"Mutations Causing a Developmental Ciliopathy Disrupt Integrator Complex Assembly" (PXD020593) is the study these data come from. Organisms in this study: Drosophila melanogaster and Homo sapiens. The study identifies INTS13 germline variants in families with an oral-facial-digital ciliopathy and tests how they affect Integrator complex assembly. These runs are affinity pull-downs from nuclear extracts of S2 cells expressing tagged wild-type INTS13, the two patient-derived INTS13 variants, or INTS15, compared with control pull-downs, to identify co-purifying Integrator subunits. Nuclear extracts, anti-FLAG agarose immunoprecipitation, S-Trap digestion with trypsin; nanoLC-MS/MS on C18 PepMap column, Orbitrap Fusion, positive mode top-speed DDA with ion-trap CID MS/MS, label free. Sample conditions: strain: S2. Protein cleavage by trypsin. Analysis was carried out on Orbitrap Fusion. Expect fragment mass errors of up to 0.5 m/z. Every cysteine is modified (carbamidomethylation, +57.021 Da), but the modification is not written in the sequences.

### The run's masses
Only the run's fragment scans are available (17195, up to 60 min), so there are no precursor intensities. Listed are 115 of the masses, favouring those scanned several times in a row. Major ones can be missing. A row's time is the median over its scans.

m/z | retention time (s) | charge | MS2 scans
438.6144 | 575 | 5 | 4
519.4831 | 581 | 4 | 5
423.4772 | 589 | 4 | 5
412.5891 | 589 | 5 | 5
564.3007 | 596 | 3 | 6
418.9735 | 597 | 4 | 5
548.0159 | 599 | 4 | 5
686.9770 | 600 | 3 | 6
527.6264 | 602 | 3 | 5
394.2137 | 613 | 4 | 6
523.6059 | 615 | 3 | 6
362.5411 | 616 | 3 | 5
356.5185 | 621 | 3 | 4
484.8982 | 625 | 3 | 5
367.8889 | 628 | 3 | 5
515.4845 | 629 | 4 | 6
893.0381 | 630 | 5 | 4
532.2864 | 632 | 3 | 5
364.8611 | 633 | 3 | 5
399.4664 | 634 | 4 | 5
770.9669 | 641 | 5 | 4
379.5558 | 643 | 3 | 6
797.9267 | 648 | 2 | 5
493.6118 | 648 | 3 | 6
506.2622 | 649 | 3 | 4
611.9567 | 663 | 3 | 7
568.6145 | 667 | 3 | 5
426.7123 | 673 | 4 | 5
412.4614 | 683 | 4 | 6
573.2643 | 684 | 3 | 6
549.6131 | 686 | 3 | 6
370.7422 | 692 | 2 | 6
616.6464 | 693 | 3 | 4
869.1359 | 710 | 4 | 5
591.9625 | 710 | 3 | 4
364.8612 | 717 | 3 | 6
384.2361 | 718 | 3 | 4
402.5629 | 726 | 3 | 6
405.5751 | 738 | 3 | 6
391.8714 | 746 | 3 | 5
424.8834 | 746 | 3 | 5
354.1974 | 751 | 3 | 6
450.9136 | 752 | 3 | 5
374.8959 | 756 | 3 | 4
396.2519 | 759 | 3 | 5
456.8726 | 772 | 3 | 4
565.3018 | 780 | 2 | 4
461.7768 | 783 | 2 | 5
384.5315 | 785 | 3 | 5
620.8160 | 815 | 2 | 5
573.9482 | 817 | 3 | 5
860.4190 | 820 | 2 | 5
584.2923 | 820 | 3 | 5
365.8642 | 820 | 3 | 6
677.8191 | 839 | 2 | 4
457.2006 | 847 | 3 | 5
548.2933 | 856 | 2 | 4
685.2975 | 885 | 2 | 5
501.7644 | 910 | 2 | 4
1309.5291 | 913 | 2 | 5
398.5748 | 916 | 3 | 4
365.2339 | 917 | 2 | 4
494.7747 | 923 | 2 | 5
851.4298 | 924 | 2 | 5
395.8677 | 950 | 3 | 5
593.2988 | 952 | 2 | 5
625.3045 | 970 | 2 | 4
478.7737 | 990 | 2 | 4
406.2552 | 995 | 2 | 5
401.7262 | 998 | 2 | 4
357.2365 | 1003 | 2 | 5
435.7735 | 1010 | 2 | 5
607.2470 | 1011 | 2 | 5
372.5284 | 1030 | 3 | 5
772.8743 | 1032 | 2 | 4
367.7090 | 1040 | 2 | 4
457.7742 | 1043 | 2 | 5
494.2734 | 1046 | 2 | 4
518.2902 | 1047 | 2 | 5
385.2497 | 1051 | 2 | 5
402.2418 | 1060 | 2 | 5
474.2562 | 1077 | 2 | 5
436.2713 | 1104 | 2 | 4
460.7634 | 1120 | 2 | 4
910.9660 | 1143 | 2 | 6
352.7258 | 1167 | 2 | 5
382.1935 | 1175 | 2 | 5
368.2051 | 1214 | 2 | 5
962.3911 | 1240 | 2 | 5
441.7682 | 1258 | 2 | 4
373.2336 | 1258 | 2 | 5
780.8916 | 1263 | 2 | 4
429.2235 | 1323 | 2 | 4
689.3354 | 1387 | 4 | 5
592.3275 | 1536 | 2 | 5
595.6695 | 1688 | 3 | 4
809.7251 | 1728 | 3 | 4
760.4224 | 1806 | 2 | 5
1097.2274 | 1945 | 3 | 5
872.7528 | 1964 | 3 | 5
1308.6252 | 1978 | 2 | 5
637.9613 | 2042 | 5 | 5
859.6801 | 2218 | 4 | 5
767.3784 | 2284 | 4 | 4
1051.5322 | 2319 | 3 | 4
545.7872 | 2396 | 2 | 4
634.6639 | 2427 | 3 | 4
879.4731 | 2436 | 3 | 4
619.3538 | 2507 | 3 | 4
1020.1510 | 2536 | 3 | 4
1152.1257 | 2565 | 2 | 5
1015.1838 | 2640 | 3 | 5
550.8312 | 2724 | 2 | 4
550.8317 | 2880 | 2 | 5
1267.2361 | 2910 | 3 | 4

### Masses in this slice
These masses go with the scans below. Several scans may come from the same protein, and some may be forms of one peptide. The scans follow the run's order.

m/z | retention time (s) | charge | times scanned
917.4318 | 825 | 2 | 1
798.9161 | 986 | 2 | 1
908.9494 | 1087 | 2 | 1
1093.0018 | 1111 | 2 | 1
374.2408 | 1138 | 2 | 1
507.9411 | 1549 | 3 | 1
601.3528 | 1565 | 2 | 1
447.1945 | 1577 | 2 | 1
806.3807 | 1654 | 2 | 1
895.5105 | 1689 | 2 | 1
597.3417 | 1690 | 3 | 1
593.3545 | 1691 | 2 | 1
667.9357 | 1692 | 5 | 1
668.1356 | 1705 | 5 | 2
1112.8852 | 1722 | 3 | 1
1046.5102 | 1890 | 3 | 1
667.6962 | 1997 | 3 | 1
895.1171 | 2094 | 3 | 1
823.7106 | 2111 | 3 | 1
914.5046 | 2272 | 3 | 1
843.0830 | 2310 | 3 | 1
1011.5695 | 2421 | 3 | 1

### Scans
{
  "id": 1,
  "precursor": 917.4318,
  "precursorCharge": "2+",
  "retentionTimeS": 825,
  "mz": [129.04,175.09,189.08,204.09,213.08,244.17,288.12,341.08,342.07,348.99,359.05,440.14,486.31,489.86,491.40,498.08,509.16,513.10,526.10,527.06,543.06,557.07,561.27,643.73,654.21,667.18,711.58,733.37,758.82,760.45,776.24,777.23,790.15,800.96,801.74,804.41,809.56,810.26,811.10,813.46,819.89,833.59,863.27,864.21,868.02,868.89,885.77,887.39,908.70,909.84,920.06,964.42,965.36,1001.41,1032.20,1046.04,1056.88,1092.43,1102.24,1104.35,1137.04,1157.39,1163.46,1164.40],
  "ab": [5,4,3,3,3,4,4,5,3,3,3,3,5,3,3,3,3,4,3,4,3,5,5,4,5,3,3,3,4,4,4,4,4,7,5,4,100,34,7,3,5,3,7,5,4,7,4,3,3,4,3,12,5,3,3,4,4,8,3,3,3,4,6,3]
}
Match: SEPN[+0.9840]GANAQTSSTTQALR
Match confidence: 90%
What each peak is:
ion	m/z
y1	175.09
y2	288.12
y3-H2O	341.08
y3	359.05
b6	557.07
b7-NH3	654.21
y7	776.24
y16^2	809.56
y8	863.27
y9	964.42
y9 isotope	965.36
y10	1092.43
y11	1163.46
y11 isotope	1164.40

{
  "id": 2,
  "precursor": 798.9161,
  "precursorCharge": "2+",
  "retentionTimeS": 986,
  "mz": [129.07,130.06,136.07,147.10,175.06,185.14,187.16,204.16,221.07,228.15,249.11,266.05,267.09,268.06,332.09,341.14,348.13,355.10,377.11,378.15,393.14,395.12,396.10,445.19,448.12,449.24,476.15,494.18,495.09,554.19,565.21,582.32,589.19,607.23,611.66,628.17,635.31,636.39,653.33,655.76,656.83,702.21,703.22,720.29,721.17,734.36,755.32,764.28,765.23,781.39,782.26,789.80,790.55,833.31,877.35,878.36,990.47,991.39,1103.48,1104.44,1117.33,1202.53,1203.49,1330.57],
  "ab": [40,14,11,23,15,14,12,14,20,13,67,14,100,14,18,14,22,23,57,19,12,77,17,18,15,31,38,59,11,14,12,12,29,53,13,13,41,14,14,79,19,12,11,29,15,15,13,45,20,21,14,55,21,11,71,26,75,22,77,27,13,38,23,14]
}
Match: EHQVLIIEGETGSGK
Match confidence: 99%
What each peak is:
ion	m/z
y1-H2O	129.07
y1	147.10
y2	204.16
b2-H2O	249.11
b2	267.09
y4	348.13
b3-H2O	377.11
b3	395.12
b3 isotope	396.10
y5	449.24
b4-H2O	476.15
b4	494.18
b4 isotope	495.09
b5-H2O	589.19
b5	607.23
y7	635.31
y7 isotope	636.39
b6	720.29
b6 isotope	721.17
y14^2	734.36
y8	764.28
y8 isotope	765.23
parent-H2O^2	789.80
b7	833.31
y9	877.35
y9 isotope	878.36
y10	990.47
y10 isotope	991.39
y11	1103.48
y11 isotope	1104.44
y12	1202.53
y12 isotope	1203.49
y13	1330.57

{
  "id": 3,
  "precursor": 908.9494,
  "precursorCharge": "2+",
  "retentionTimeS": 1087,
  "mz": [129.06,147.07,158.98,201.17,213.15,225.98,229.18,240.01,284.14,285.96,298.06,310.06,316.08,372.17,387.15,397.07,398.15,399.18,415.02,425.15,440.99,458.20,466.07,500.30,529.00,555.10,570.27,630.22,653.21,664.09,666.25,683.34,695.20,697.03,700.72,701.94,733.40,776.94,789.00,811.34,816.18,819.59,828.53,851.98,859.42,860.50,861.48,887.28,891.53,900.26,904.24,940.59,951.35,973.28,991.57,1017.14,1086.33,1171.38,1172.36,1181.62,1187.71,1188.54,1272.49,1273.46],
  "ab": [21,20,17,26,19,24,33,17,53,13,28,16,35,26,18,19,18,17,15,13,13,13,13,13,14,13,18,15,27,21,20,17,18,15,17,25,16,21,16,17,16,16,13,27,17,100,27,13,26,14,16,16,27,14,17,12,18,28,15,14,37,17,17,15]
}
Match: VESVAGSTLLASSTDN[+0.9840]HK
Match confidence: 95%
What each peak is:
ion	m/z
y1-H2O	129.06
y1	147.07
a2	201.17
b2	229.18
y2	284.14
b3-H2O	298.06
b3	316.08
a4	387.15
b4-H2O	397.07
b4	415.02
a5	458.20
b7	630.22
y13^2	666.25
y17^2	859.42
y8	860.50
y8 isotope	861.48
y9	973.28
y10	1086.33
y11	1187.71
y11 isotope	1188.54

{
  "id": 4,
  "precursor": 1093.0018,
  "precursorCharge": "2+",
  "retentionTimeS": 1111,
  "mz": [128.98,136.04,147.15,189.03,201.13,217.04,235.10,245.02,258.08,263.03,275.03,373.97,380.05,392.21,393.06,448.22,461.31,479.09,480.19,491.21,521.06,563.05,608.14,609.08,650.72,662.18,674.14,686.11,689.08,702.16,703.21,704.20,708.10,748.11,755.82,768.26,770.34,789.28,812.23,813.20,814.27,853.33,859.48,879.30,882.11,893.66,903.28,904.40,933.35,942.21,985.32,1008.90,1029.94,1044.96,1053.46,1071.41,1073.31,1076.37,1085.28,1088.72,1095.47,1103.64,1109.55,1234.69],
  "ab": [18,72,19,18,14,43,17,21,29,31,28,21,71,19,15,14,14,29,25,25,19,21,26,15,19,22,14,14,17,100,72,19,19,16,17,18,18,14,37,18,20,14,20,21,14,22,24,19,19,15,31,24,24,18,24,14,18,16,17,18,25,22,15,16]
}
Match: SEYVEVDEFEKQPNSEQK
Match confidence: 99%
What each peak is:
ion	m/z
y1-H2O	128.98
Imm-Y	136.04
y1	147.15
a2	189.03
b2	217.04
y2-NH3	258.08
y2	275.03
b3	380.05
b4	479.09
y4	491.21
b5	608.14
y6	702.16
y13^2	789.28
y15^2	903.28
b8-H2O	933.35
y16^2	985.32

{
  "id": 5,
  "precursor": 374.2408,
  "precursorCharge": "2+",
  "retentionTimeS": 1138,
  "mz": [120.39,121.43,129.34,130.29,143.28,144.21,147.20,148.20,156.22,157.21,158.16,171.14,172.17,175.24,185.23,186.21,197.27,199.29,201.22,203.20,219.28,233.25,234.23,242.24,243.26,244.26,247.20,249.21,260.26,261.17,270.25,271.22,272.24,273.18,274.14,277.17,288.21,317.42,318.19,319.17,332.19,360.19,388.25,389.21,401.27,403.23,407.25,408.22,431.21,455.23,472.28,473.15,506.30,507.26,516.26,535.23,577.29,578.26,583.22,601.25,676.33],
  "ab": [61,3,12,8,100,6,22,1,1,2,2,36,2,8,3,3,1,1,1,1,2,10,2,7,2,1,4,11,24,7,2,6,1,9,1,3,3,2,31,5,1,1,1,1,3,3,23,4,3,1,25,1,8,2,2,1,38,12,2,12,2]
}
Match: AVAVFLK
Match confidence: 90%
What each peak is:
ion	m/z
Imm-F	120.39
a2	143.28
y1	147.20
b2	171.14
y2	260.26
y3	407.25
y3 isotope	408.22
y4	506.30
y4 isotope	507.26
y5	577.29
y5 isotope	578.26
b6-H2O	583.22
b6	601.25
y6	676.33

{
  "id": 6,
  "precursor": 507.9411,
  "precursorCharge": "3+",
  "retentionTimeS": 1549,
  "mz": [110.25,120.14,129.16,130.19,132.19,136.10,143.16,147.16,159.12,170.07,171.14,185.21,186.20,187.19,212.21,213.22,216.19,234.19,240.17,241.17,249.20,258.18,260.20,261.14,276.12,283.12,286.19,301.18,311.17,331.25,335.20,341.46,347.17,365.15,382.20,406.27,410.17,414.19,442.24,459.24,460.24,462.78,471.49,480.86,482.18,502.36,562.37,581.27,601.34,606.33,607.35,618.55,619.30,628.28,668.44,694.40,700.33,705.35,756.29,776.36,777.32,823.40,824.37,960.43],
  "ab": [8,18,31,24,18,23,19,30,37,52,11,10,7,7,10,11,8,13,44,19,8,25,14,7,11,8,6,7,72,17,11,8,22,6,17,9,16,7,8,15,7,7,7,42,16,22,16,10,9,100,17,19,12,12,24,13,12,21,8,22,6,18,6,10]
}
Match: WVLYHELVFTSK
Match confidence: 99%
What each peak is:
ion	m/z
Imm-H	110.25
Imm-F	120.14
y1-H2O	129.16
Imm-Y	136.10
y1	147.16
Imm-W	159.12
y2-H2O	216.19
y2	234.19
a2	258.18
b2	286.19
y3	335.20
b7^2	471.49
y8^2	480.86
y4	482.18
b4 or y9^2	562.37
y5	581.27
y10^2	619.30
y11^2	668.44
y6	694.40
y7	823.40
y7 isotope	824.37
y8	960.43

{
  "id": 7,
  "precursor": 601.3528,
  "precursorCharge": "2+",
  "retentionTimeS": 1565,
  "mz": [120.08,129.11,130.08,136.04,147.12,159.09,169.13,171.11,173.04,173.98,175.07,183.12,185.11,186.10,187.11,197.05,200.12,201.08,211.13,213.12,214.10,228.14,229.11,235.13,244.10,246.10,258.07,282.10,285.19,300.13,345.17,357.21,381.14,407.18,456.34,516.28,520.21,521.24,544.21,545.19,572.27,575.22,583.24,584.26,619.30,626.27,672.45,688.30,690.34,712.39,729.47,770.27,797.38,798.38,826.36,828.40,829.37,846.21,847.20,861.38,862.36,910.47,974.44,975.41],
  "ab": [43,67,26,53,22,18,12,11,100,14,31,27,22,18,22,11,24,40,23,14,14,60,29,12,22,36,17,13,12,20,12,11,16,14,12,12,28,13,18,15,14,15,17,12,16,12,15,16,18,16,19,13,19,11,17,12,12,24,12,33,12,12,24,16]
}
Match: INLGNAVLM[+15.9949]LK
Match confidence: 99%
What each peak is:
ion	m/z
y1-H2O	129.11
y1	147.12
a2	200.12
b2	228.14
b4-NH3	381.14
y3	407.18
y4	520.21
b6	583.24
y5	619.30
y6	690.34
y8	861.38
y8 isotope	862.36
y9	974.44
y9 isotope	975.41

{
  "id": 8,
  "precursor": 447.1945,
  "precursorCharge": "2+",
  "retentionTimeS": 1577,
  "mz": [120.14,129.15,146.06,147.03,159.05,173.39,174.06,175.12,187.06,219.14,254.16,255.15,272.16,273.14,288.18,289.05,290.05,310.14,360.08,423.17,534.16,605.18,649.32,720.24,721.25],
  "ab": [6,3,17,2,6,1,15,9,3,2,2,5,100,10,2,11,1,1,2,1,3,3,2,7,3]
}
Match: [+42.0106]-MDAFDPR
Match confidence: 99%
What each peak is:
ion	m/z
Imm-F	120.14
a1	146.06
b1	174.06
y1	175.12
y2-H2O	254.16
y2-NH3	255.15
y2	272.16
b2	289.05
b3	360.08
y4	534.16
y6	720.24
y6 isotope	721.25

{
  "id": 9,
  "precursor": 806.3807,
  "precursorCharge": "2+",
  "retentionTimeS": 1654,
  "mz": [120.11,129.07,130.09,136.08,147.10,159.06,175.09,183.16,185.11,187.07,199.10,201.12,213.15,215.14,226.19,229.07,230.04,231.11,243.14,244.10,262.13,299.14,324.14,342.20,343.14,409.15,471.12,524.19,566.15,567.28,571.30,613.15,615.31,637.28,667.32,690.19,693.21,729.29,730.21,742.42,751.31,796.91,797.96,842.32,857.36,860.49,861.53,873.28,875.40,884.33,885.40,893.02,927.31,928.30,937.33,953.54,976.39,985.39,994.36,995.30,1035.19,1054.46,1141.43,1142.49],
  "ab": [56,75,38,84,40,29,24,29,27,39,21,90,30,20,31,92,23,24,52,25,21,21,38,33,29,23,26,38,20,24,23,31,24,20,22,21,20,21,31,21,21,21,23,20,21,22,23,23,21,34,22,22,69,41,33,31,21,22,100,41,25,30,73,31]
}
Match: EVIEFGGENIDFDK
Match confidence: 99%
What each peak is:
ion	m/z
Imm-F	120.11
y1-H2O	129.07
y1	147.10
a2	201.12
b2	229.07
y2	262.13
b3-H2O	324.14
b3	342.20
y3	409.15
b4	471.12
y4	524.19
y10^2	571.30
y5	637.28
y6	751.31
y8	937.33
y9-H2O	976.39
y9	994.36
y9 isotope	995.30
y10	1141.43
y10 isotope	1142.49

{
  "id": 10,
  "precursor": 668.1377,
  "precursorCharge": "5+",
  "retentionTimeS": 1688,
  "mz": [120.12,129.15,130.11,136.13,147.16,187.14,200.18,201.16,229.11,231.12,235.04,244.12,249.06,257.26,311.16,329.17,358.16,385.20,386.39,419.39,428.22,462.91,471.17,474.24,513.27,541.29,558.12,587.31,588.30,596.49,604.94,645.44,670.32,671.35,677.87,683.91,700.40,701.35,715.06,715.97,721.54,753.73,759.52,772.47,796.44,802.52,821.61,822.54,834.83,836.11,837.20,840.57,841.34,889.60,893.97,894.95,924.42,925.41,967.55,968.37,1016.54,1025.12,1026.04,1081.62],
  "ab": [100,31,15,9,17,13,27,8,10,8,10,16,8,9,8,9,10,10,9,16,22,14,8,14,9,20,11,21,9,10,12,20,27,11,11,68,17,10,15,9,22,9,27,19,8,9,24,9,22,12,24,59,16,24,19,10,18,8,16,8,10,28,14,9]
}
Match: AKEVIEFGGENIDFDKDGYNGLSHLINNVK selected as M+1
Match confidence: 95%
What each peak is:
ion	m/z
Imm-F	120.12
y1-H2O	129.15
Imm-Y	136.13
y1	147.16
b2	200.18
y2-NH3	229.11
b3-H2O	311.16
b3	329.17
y7^2	419.39
b4	428.22
y8^2	462.91
y4	474.24
a5	513.27
b5	541.29
y5	587.31
y5 isotope	588.30
y11^2	604.94
b6	670.32
b6 isotope	671.35
y18^3	683.91
y6	700.40
y6 isotope	701.35
y14^2	772.47
y23^3	840.57
y16^2	893.97
y8	924.42
y8 isotope	925.41
y17^2	967.55
y18^2	1025.12
y19^2	1081.62

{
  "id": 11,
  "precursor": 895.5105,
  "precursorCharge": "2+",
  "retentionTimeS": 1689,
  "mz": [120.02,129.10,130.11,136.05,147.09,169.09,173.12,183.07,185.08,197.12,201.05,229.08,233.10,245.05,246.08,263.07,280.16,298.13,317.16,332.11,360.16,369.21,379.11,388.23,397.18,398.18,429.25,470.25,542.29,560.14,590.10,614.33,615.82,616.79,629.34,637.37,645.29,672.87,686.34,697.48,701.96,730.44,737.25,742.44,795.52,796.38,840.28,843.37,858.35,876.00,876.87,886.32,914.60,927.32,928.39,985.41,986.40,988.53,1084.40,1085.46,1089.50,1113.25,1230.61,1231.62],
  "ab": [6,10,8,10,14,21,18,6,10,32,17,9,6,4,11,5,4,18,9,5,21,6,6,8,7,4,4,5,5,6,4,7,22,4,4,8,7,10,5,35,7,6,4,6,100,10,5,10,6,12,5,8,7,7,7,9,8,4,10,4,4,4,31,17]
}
Match: SLPVYPFKEDLIAAVK
Match confidence: 99%
What each peak is:
ion	m/z
Imm-F	120.02
y1-H2O	129.10
Imm-Y	136.05
y1	147.09
a2	173.12
b2-H2O	183.07
b2	201.05
y2-NH3	229.08
y2	246.08
b3-H2O	280.16
b3	298.13
y3	317.16
a4	369.21
b4-H2O	379.11
y4	388.23
b4	397.18
b5-H2O	542.29
b5	560.14
y6	614.33
y11^2	615.82
a6	629.34
y12^2	697.48
y14^2	795.52
y8	858.35
b8-H2O	914.60
y11	1230.61
y11 isotope	1231.62

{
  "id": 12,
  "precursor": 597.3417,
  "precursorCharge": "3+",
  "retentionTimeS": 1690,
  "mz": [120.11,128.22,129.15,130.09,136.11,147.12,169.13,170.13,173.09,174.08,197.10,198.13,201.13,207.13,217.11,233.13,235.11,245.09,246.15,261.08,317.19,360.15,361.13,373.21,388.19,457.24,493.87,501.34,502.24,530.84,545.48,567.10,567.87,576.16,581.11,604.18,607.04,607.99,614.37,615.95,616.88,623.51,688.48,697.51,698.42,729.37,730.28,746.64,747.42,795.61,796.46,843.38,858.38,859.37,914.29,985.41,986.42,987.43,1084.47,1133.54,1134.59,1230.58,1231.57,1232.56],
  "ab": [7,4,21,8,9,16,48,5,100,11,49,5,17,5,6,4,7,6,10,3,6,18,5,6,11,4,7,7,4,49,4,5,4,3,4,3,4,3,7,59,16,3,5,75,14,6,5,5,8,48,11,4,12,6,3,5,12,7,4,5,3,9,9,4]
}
Same neutral mass as scan 11, in a different charge state and at about the same time. The peaks in common include scan 11's y3, y4, y6, y8, y11, y11^2, y12^2 and y14^2.
Match: SLPVYPFKEDLIAAVK
Match confidence: 99%
What each peak is:
ion	m/z
Imm-F	120.11
y1-H2O	129.15
Imm-Y	136.11
y1	147.12
a2	173.09
b2	201.13
y2	246.15
y3	317.19
y4	388.19
y9^2	493.87
y5	501.34
y14^3	530.84
y6	614.37
y11^2	615.95
y12^2	697.51
y7	729.37
y14^2	795.61
y8	858.38
y8 isotope	859.37
y9	986.42
y9 isotope	987.43
y10	1133.54
y10 isotope	1134.59
y11	1230.58

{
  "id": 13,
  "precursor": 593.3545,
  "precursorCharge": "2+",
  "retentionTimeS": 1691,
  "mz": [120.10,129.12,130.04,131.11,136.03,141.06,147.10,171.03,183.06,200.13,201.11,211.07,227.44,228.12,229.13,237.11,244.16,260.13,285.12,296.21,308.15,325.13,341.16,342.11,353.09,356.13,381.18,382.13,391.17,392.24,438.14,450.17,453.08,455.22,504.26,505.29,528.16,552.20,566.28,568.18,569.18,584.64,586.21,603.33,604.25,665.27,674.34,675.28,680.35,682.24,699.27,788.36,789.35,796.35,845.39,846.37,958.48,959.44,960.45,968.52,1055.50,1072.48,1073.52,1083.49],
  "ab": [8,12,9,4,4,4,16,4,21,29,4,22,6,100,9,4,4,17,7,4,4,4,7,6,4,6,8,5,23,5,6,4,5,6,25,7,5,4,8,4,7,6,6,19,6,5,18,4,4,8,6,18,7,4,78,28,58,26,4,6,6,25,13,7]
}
Against scan 7, the neutral mass is about 16.00 Da lighter. Shared peaks include scan 7's b2 and y1. Shifted by that mass: that scan's y3 to 391.17, y4 to 504.26, y5 to 603.33, y6 to 674.34, y8 to 845.39.
Match: INLGNAVLMLK
Match confidence: 99%
What each peak is:
ion	m/z
y1-H2O	129.12
y1	147.10
a2	200.13
b2-NH3	211.07
b2	228.12
y2	260.13
b3	341.16
b4-NH3	381.18
y3	391.17
y3 isotope	392.24
y4	504.26
y4 isotope	505.29
b6-NH3	566.28
y5-NH3	586.21
y5	603.33
y5 isotope	604.25
b7-NH3	665.27
y6	674.34
y6 isotope	675.28
b7	682.24
y7	788.36
y7 isotope	789.35
y8	845.39
y8 isotope	846.37
y9	958.48
y9 isotope	959.44
y10-NH3	1055.50
y10	1072.48
y10 isotope	1073.52

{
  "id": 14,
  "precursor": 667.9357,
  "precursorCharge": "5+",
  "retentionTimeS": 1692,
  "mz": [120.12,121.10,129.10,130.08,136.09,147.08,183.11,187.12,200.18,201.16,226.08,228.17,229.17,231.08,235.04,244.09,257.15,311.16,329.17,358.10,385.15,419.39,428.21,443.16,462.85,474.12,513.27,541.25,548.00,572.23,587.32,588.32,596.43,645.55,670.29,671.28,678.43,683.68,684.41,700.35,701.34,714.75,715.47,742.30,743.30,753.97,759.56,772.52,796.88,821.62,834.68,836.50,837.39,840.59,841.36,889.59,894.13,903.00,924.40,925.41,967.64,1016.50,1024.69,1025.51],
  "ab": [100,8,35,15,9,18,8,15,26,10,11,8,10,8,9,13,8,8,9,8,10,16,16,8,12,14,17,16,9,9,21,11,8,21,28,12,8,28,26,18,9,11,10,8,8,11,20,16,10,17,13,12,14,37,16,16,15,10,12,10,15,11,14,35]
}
Match: AKEVIEFGGENIDFDKDGYNGLSHLINNVK
Match confidence: 99%
What each peak is:
ion	m/z
Imm-F	120.12
y1-H2O	129.10
Imm-Y	136.09
y1	147.08
b2-NH3	183.11
b2	200.18
y2-H2O	228.17
b3-H2O	311.16
b3	329.17
y7^2	419.39
b4	428.21
y8^2	462.85
y4	474.12
a5	513.27
b5	541.25
y10^2	548.00
y5	587.32
b6	670.29
b6 isotope	671.28
y6	700.35
y6 isotope	701.34
y14^2	772.52
y15^2	836.50
y7	837.39
y23^3	840.59
y16^2	894.13
y8	924.40
y17^2	967.64

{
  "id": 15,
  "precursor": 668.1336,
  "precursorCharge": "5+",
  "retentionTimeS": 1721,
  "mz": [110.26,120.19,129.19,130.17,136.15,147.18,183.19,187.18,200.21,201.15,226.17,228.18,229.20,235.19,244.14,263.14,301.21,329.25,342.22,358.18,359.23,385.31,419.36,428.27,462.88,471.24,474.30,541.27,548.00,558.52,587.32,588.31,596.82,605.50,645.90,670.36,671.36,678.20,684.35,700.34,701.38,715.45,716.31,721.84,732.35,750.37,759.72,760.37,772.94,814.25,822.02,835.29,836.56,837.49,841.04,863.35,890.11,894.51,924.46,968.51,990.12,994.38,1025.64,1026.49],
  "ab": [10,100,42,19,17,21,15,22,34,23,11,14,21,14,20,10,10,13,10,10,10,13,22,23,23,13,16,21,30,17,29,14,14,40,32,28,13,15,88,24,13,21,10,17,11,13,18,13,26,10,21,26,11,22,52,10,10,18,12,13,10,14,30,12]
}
Compared with scan 14, the neutral mass is about 0.99 Da heavier. Recurring here: scan 14's y7, y7^2, y8, y8^2, y10^2, y14^2, y16^2 and y23^3.
Match: AKEVIEFGGENIDFDKDGYN[+0.9840]GLSHLINNVK
Match confidence: 95%
What each peak is:
ion	m/z
Imm-F	120.19
y1-H2O	129.19
Imm-Y	136.15
y1	147.18
b2	200.21
y2-H2O	228.18
y2-NH3	229.20
a3	301.21
b3	329.25
y3-H2O	342.22
y7^2	419.36
b4	428.27
y8^2	462.88
y4	474.30
b5	541.27
y10^2	548.00
y5	587.32
y5 isotope	588.31
y11^2	605.50
y17^3	645.90
b6	670.36
b6 isotope	671.36
y18^3	684.35
y6	700.34
y6 isotope	701.38
y13^2	715.45
y14^2	772.94
y7	837.49
y23^3	841.04
y16^2	894.51
y8	924.46
y18^2	1025.64

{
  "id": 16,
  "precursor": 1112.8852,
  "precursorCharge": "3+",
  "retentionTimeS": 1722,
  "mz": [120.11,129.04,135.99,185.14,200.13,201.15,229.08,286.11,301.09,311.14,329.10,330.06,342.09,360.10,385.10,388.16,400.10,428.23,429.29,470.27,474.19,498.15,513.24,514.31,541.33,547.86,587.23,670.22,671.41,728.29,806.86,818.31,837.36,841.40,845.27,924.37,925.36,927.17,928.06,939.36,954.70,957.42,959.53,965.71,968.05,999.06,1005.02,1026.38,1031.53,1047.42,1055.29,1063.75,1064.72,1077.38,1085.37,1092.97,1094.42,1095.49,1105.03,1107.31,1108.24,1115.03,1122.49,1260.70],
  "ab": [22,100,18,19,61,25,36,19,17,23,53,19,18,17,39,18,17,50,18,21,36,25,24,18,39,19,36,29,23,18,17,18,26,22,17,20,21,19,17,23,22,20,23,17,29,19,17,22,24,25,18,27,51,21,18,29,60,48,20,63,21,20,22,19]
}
Same neutral mass as scan 15, in a different charge state and at about the same time. Shared peaks include that scan's b4, b5, b6, y4, y5, y7, y8 and y10^2.
Match: AKEVIEFGGENIDFDKDGYN[+0.9840]GLSHLINNVK
Match confidence: 90%
What each peak is:
ion	m/z
Imm-F	120.11
y1-H2O	129.04
Imm-Y	135.99
b2	200.13
a3	301.09
b3-H2O	311.14
b3	329.10
y3-H2O	342.09
y3	360.10
b4	428.23
b4 isotope	429.29
y4	474.19
a5	513.24
b5	541.33
y10^2	547.86
y5	587.23
b6	670.22
y7	837.36
y8	924.37
b17^2	954.70
y17^2	968.05
b19^2	1064.72
y10	1094.42
y10 isotope	1095.49
b20^2	1122.49
y23^2	1260.70

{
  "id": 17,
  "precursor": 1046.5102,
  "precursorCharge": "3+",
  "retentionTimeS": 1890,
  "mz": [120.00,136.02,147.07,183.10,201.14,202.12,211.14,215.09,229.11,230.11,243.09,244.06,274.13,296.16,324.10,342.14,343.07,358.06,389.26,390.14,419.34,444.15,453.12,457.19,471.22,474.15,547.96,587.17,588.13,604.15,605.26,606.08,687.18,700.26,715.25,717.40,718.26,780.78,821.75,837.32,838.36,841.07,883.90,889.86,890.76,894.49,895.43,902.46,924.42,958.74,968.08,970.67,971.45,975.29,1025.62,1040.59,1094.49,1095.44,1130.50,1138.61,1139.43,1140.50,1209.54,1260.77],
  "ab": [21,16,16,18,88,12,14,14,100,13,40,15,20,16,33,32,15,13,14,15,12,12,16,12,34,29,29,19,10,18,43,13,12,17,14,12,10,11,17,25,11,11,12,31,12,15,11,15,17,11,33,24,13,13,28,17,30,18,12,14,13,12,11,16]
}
Against scan 15, this peptide measures about 199.12 Da lighter. Recurring here: scan 15's y6, y7, y7^2, y8, y10^2, y11^2, y16^2 and y18^2. Moved by the same mass: that scan's b4 to 229.11 (b2 here), b5 to 342.14 (b3 here), b6 to 471.22 (b4 here).
Match: EVIEFGGENIDFDKDGYN[+0.9840]GLSHLINNVK
Match confidence: 98%
What each peak is:
ion	m/z
Imm-F	120.00
Imm-Y	136.02
y1	147.07
a2	201.14
b2	229.11
b3-H2O	324.10
b3	342.14
y7^2	419.34
b4-H2O	453.12
y4-NH3	457.19
b4	471.22
y4	474.15
y10^2	547.96
y5	587.17
y11^2	605.26
y6	700.26
y22^3	821.75
y7	837.32
y7 isotope	838.36
y24^3	889.86
y16^2	894.49
y8	924.42
y17^2	968.08
y26^3	970.67
b9	975.29
y18^2	1025.62
parent-H2O^3	1040.59
y10	1094.49
y10 isotope	1095.44
y11	1209.54
y23^2	1260.77

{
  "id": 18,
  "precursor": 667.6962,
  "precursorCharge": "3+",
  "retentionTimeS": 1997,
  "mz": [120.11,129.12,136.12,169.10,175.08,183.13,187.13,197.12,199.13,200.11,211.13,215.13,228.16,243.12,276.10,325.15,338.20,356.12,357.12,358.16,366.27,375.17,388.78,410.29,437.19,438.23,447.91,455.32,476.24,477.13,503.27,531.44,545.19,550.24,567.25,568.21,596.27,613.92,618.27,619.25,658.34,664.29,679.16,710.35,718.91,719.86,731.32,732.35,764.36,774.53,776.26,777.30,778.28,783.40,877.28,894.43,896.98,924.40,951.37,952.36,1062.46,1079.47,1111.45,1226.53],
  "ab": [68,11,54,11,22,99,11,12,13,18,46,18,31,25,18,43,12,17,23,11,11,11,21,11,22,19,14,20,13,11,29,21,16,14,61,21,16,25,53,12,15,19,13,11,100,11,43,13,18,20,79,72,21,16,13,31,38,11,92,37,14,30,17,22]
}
Match: ELIVIPVYANLPSDMQAK
Match confidence: 90%
What each peak is:
ion	m/z
y1-H2O	129.12
Imm-Y	136.12
y2-H2O	200.11
a2	215.13
b4^2	228.16
b2	243.12
b3-H2O	338.20
b3	356.12
y7^2	388.78
b4-H2O	437.19
b4	455.32
y6	679.16
b7	764.36
y7	776.26

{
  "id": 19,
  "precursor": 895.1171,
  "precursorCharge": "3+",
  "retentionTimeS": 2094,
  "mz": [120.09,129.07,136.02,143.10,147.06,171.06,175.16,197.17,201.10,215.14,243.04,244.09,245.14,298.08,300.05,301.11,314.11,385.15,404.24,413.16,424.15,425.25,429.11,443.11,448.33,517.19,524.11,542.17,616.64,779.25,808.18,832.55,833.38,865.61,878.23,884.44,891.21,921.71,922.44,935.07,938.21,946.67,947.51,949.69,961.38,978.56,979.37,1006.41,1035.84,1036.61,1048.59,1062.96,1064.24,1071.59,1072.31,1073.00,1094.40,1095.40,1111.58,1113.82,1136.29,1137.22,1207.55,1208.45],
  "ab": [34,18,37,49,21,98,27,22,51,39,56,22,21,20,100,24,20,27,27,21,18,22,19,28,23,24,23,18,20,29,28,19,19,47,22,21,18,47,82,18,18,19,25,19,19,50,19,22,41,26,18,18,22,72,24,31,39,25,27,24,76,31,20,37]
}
Match: VAELEADILDDEYLFDESVLTKR
Match confidence: 99%
What each peak is:
ion	m/z
Imm-F	120.09
Imm-Y	136.02
a2	143.10
b2	171.06
y1	175.16
b3	300.05
a4	385.15
y3	404.24
b4	413.16
y4	517.19
b5-H2O	524.11
b5	542.17
y13^2	808.18
y7	832.55
y14^2	865.61
y15^2	922.44
y8	947.51
y16^2	978.56
y17^2	1035.84
y18^2	1071.59
y9	1094.40
y9 isotope	1095.40
y19^2	1136.29
y10	1207.55

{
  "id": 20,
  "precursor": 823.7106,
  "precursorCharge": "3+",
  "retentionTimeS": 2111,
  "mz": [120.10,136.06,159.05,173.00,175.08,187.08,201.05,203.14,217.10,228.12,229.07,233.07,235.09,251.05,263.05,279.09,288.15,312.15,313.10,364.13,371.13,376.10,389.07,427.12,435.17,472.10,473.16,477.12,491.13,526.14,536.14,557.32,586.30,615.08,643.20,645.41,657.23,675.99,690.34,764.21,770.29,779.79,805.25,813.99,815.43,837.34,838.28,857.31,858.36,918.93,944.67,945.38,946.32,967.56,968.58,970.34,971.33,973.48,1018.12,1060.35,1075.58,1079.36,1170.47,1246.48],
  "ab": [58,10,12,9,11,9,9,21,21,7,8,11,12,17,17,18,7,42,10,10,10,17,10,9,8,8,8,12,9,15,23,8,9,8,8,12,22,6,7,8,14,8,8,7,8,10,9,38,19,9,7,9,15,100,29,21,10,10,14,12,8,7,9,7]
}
Match: GDFDTPYDTSAESLLSIMVDHR
Match confidence: 99%
What each peak is:
ion	m/z
Imm-F	120.10
Imm-Y	136.06
b2	173.00
y1	175.08
y2	312.15
y3	427.12
b4	435.17
y4	526.14
b5	536.14
b6-H2O	615.08
y17^3	645.41
y5	657.23
y6	770.29
y14^2	779.79
y15^2	837.34
y7	857.31
y7 isotope	858.36
y16^2	918.93
y17^2	967.56
y8	970.34
y8 isotope	971.33
y18^2	1018.12
y19^2	1075.58
b20^2	1079.36
y10	1170.47

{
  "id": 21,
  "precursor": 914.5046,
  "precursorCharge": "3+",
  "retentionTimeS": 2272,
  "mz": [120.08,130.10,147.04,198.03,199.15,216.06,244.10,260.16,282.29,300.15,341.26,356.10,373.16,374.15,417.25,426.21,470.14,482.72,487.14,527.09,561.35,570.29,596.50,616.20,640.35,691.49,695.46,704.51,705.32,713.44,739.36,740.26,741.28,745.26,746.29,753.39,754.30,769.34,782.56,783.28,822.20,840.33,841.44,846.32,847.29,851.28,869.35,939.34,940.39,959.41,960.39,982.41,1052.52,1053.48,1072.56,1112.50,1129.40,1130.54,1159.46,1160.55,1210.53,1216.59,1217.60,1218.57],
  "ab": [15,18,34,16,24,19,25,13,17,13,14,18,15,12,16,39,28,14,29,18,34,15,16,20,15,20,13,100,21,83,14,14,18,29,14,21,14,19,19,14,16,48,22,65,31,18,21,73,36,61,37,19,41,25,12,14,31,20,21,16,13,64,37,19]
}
Match: TPTPTTGLAVISANTVGSLLTEENLIK selected as M+1
Match confidence: 90%
What each peak is:
ion	m/z
y1	147.04
y4^2	244.10
y2	260.16
b3 or b6^2	300.15
y3-NH3	356.10
y3	373.16
y4	487.14
y5	616.20
b15-H2O^2	704.51
b15^2	713.44
a8	741.28
y6	745.26
y6 isotope	746.29
b8	769.34
b9	840.33
b9 isotope	841.44
y7	846.32
y7 isotope	847.29
b10	939.34
b10 isotope	940.39
y8	959.41
y8 isotope	960.39
b11	1052.52
b11 isotope	1053.48
y9	1072.56
y10	1159.46
y10 isotope	1160.55
b13	1210.53
y11	1216.59
y11 isotope	1217.60

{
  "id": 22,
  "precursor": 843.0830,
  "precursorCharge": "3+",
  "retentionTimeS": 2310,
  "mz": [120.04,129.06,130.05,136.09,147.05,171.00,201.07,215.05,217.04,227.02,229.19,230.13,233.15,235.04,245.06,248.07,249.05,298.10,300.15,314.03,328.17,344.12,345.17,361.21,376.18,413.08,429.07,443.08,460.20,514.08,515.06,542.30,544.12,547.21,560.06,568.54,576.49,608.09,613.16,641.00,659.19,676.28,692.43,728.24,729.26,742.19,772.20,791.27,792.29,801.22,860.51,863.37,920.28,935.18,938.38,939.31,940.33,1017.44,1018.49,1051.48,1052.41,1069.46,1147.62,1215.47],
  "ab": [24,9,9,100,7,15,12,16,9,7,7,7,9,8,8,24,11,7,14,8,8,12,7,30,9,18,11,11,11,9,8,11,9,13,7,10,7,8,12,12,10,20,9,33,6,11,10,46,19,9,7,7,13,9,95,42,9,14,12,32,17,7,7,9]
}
Compared with scan 19, this peptide measures about 156.10 Da lighter. The peaks in common include that scan's b2, b3, b4 and b5. Moved by the same mass: scan 19's y3 to 248.07 (y2 here), y4 to 361.21 (y3 here), y7 to 676.28 (y6 here), y8 to 791.27 (y7 here), y9 to 938.38 (y8 here).
Match: VAELEADILDDEYLFDESVLTK
Match confidence: 99%
What each peak is:
ion	m/z
Imm-F	120.04
y1-H2O	129.06
y1-NH3	130.05
Imm-Y	136.09
y1	147.05
b2	171.00
y2	248.07
b3	300.15
y3-NH3	344.12
y3	361.21
b4	413.08
y4	460.20
b5	542.30
y5	547.21
b6	613.16
y6	676.28
b7	728.24
b7 isotope	729.26
y7	791.27
y7 isotope	792.29
y8-H2O	920.28
y8	938.38
y8 isotope	939.31
y9	1051.48
y9 isotope	1052.41
b10	1069.46

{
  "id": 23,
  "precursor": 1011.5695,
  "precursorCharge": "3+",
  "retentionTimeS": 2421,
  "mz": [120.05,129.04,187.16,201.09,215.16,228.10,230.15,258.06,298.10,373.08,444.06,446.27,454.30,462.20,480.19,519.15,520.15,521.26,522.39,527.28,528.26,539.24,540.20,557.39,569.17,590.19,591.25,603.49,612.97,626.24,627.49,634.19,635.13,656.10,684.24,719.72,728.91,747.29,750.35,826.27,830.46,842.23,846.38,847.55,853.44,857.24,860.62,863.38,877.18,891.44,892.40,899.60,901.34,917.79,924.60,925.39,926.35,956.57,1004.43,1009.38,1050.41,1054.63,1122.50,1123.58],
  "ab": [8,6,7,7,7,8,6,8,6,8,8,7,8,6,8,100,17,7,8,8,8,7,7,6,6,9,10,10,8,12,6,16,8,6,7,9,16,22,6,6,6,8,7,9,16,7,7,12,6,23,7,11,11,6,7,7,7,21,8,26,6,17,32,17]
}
Match: KVILATNIAETSLTIDNIIYVIDPGFAK
Match confidence: 99%
What each peak is:
ion	m/z
Imm-F	120.05
y1-H2O	129.04
y2-NH3	201.09
b2	228.10
b4	454.30
y5	519.15
y5 isotope	520.15
b10^2	527.28
b6	626.24
y6	634.19
y6 isotope	635.13
b14^2	728.91
y7	747.29
y8	846.38
b8	853.44
b17^2	899.60
b9	924.60
y9	1009.38
y10	1122.50
y10 isotope	1123.58

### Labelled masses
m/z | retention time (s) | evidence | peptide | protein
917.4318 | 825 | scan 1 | SEPN[+0.9840]GANAQTSSTTQALR | Scm
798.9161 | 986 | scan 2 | EHQVLIIEGETGSGK | l(2)37Cb
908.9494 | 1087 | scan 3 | VESVAGSTLLASSTDN[+0.9840]HK | RPA3
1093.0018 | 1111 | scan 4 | SEYVEVDEFEKQPNSEQK | l(2)37Cb
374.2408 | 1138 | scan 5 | AVAVFLK | RpS19a
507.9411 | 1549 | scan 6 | WVLYHELVFTSK | l(2)37Cb
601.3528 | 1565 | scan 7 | INLGNAVLM[+15.9949]LK | l(2)37Cb
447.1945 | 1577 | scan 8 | [+42.0106]-MDAFDPR | RPA3
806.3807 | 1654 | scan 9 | EVIEFGGENIDFDK | RPA3
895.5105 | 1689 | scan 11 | SLPVYPFKEDLIAAVK | l(2)37Cb
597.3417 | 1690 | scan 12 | SLPVYPFKEDLIAAVK | l(2)37Cb
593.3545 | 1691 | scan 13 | INLGNAVLMLK | l(2)37Cb
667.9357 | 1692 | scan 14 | AKEVIEFGGENIDFDKDGYNGLSHLINNVK | RPA3
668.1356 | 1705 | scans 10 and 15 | AKEVIEFGGENIDFDKDGYNGLSHLINNVK selected as M+1 | RPA3
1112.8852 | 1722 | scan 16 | AKEVIEFGGENIDFDKDGYN[+0.9840]GLSHLINNVK | RPA3
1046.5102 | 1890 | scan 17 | EVIEFGGENIDFDKDGYN[+0.9840]GLSHLINNVK | RPA3
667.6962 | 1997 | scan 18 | ELIVIPVYANLPSDMQAK | l(2)37Cb
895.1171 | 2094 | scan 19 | VAELEADILDDEYLFDESVLTKR | l(2)37Cb
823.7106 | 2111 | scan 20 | GDFDTPYDTSAESLLSIMVDHR | Ada2a
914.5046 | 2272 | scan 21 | TPTPTTGLAVISANTVGSLLTEENLIK selected as M+1 | spen
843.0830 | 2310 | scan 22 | VAELEADILDDEYLFDESVLTK | l(2)37Cb
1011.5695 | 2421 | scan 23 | KVILATNIAETSLTIDNIIYVIDPGFAK | l(2)37Cb

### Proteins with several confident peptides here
- Scans 2, 4, 6, 7, 11, 12, 13, 18, 19, 22 and 23: 9 peptides of RNA helicase (l(2)37Cb, Q9VIZ3). These scans cover residues 99-121, 163-180, 251-281, 494-511, 522-549, 611-621 and 837-848 of its 894 residues.
- Scans 3, 8, 9, 10, 14, 15, 16 and 17: 5 peptides of GEO08380p1 (RPA3, Q9VYW3). These scans cover residues 1-7, 29-46 and 77-106 of its 112 residues.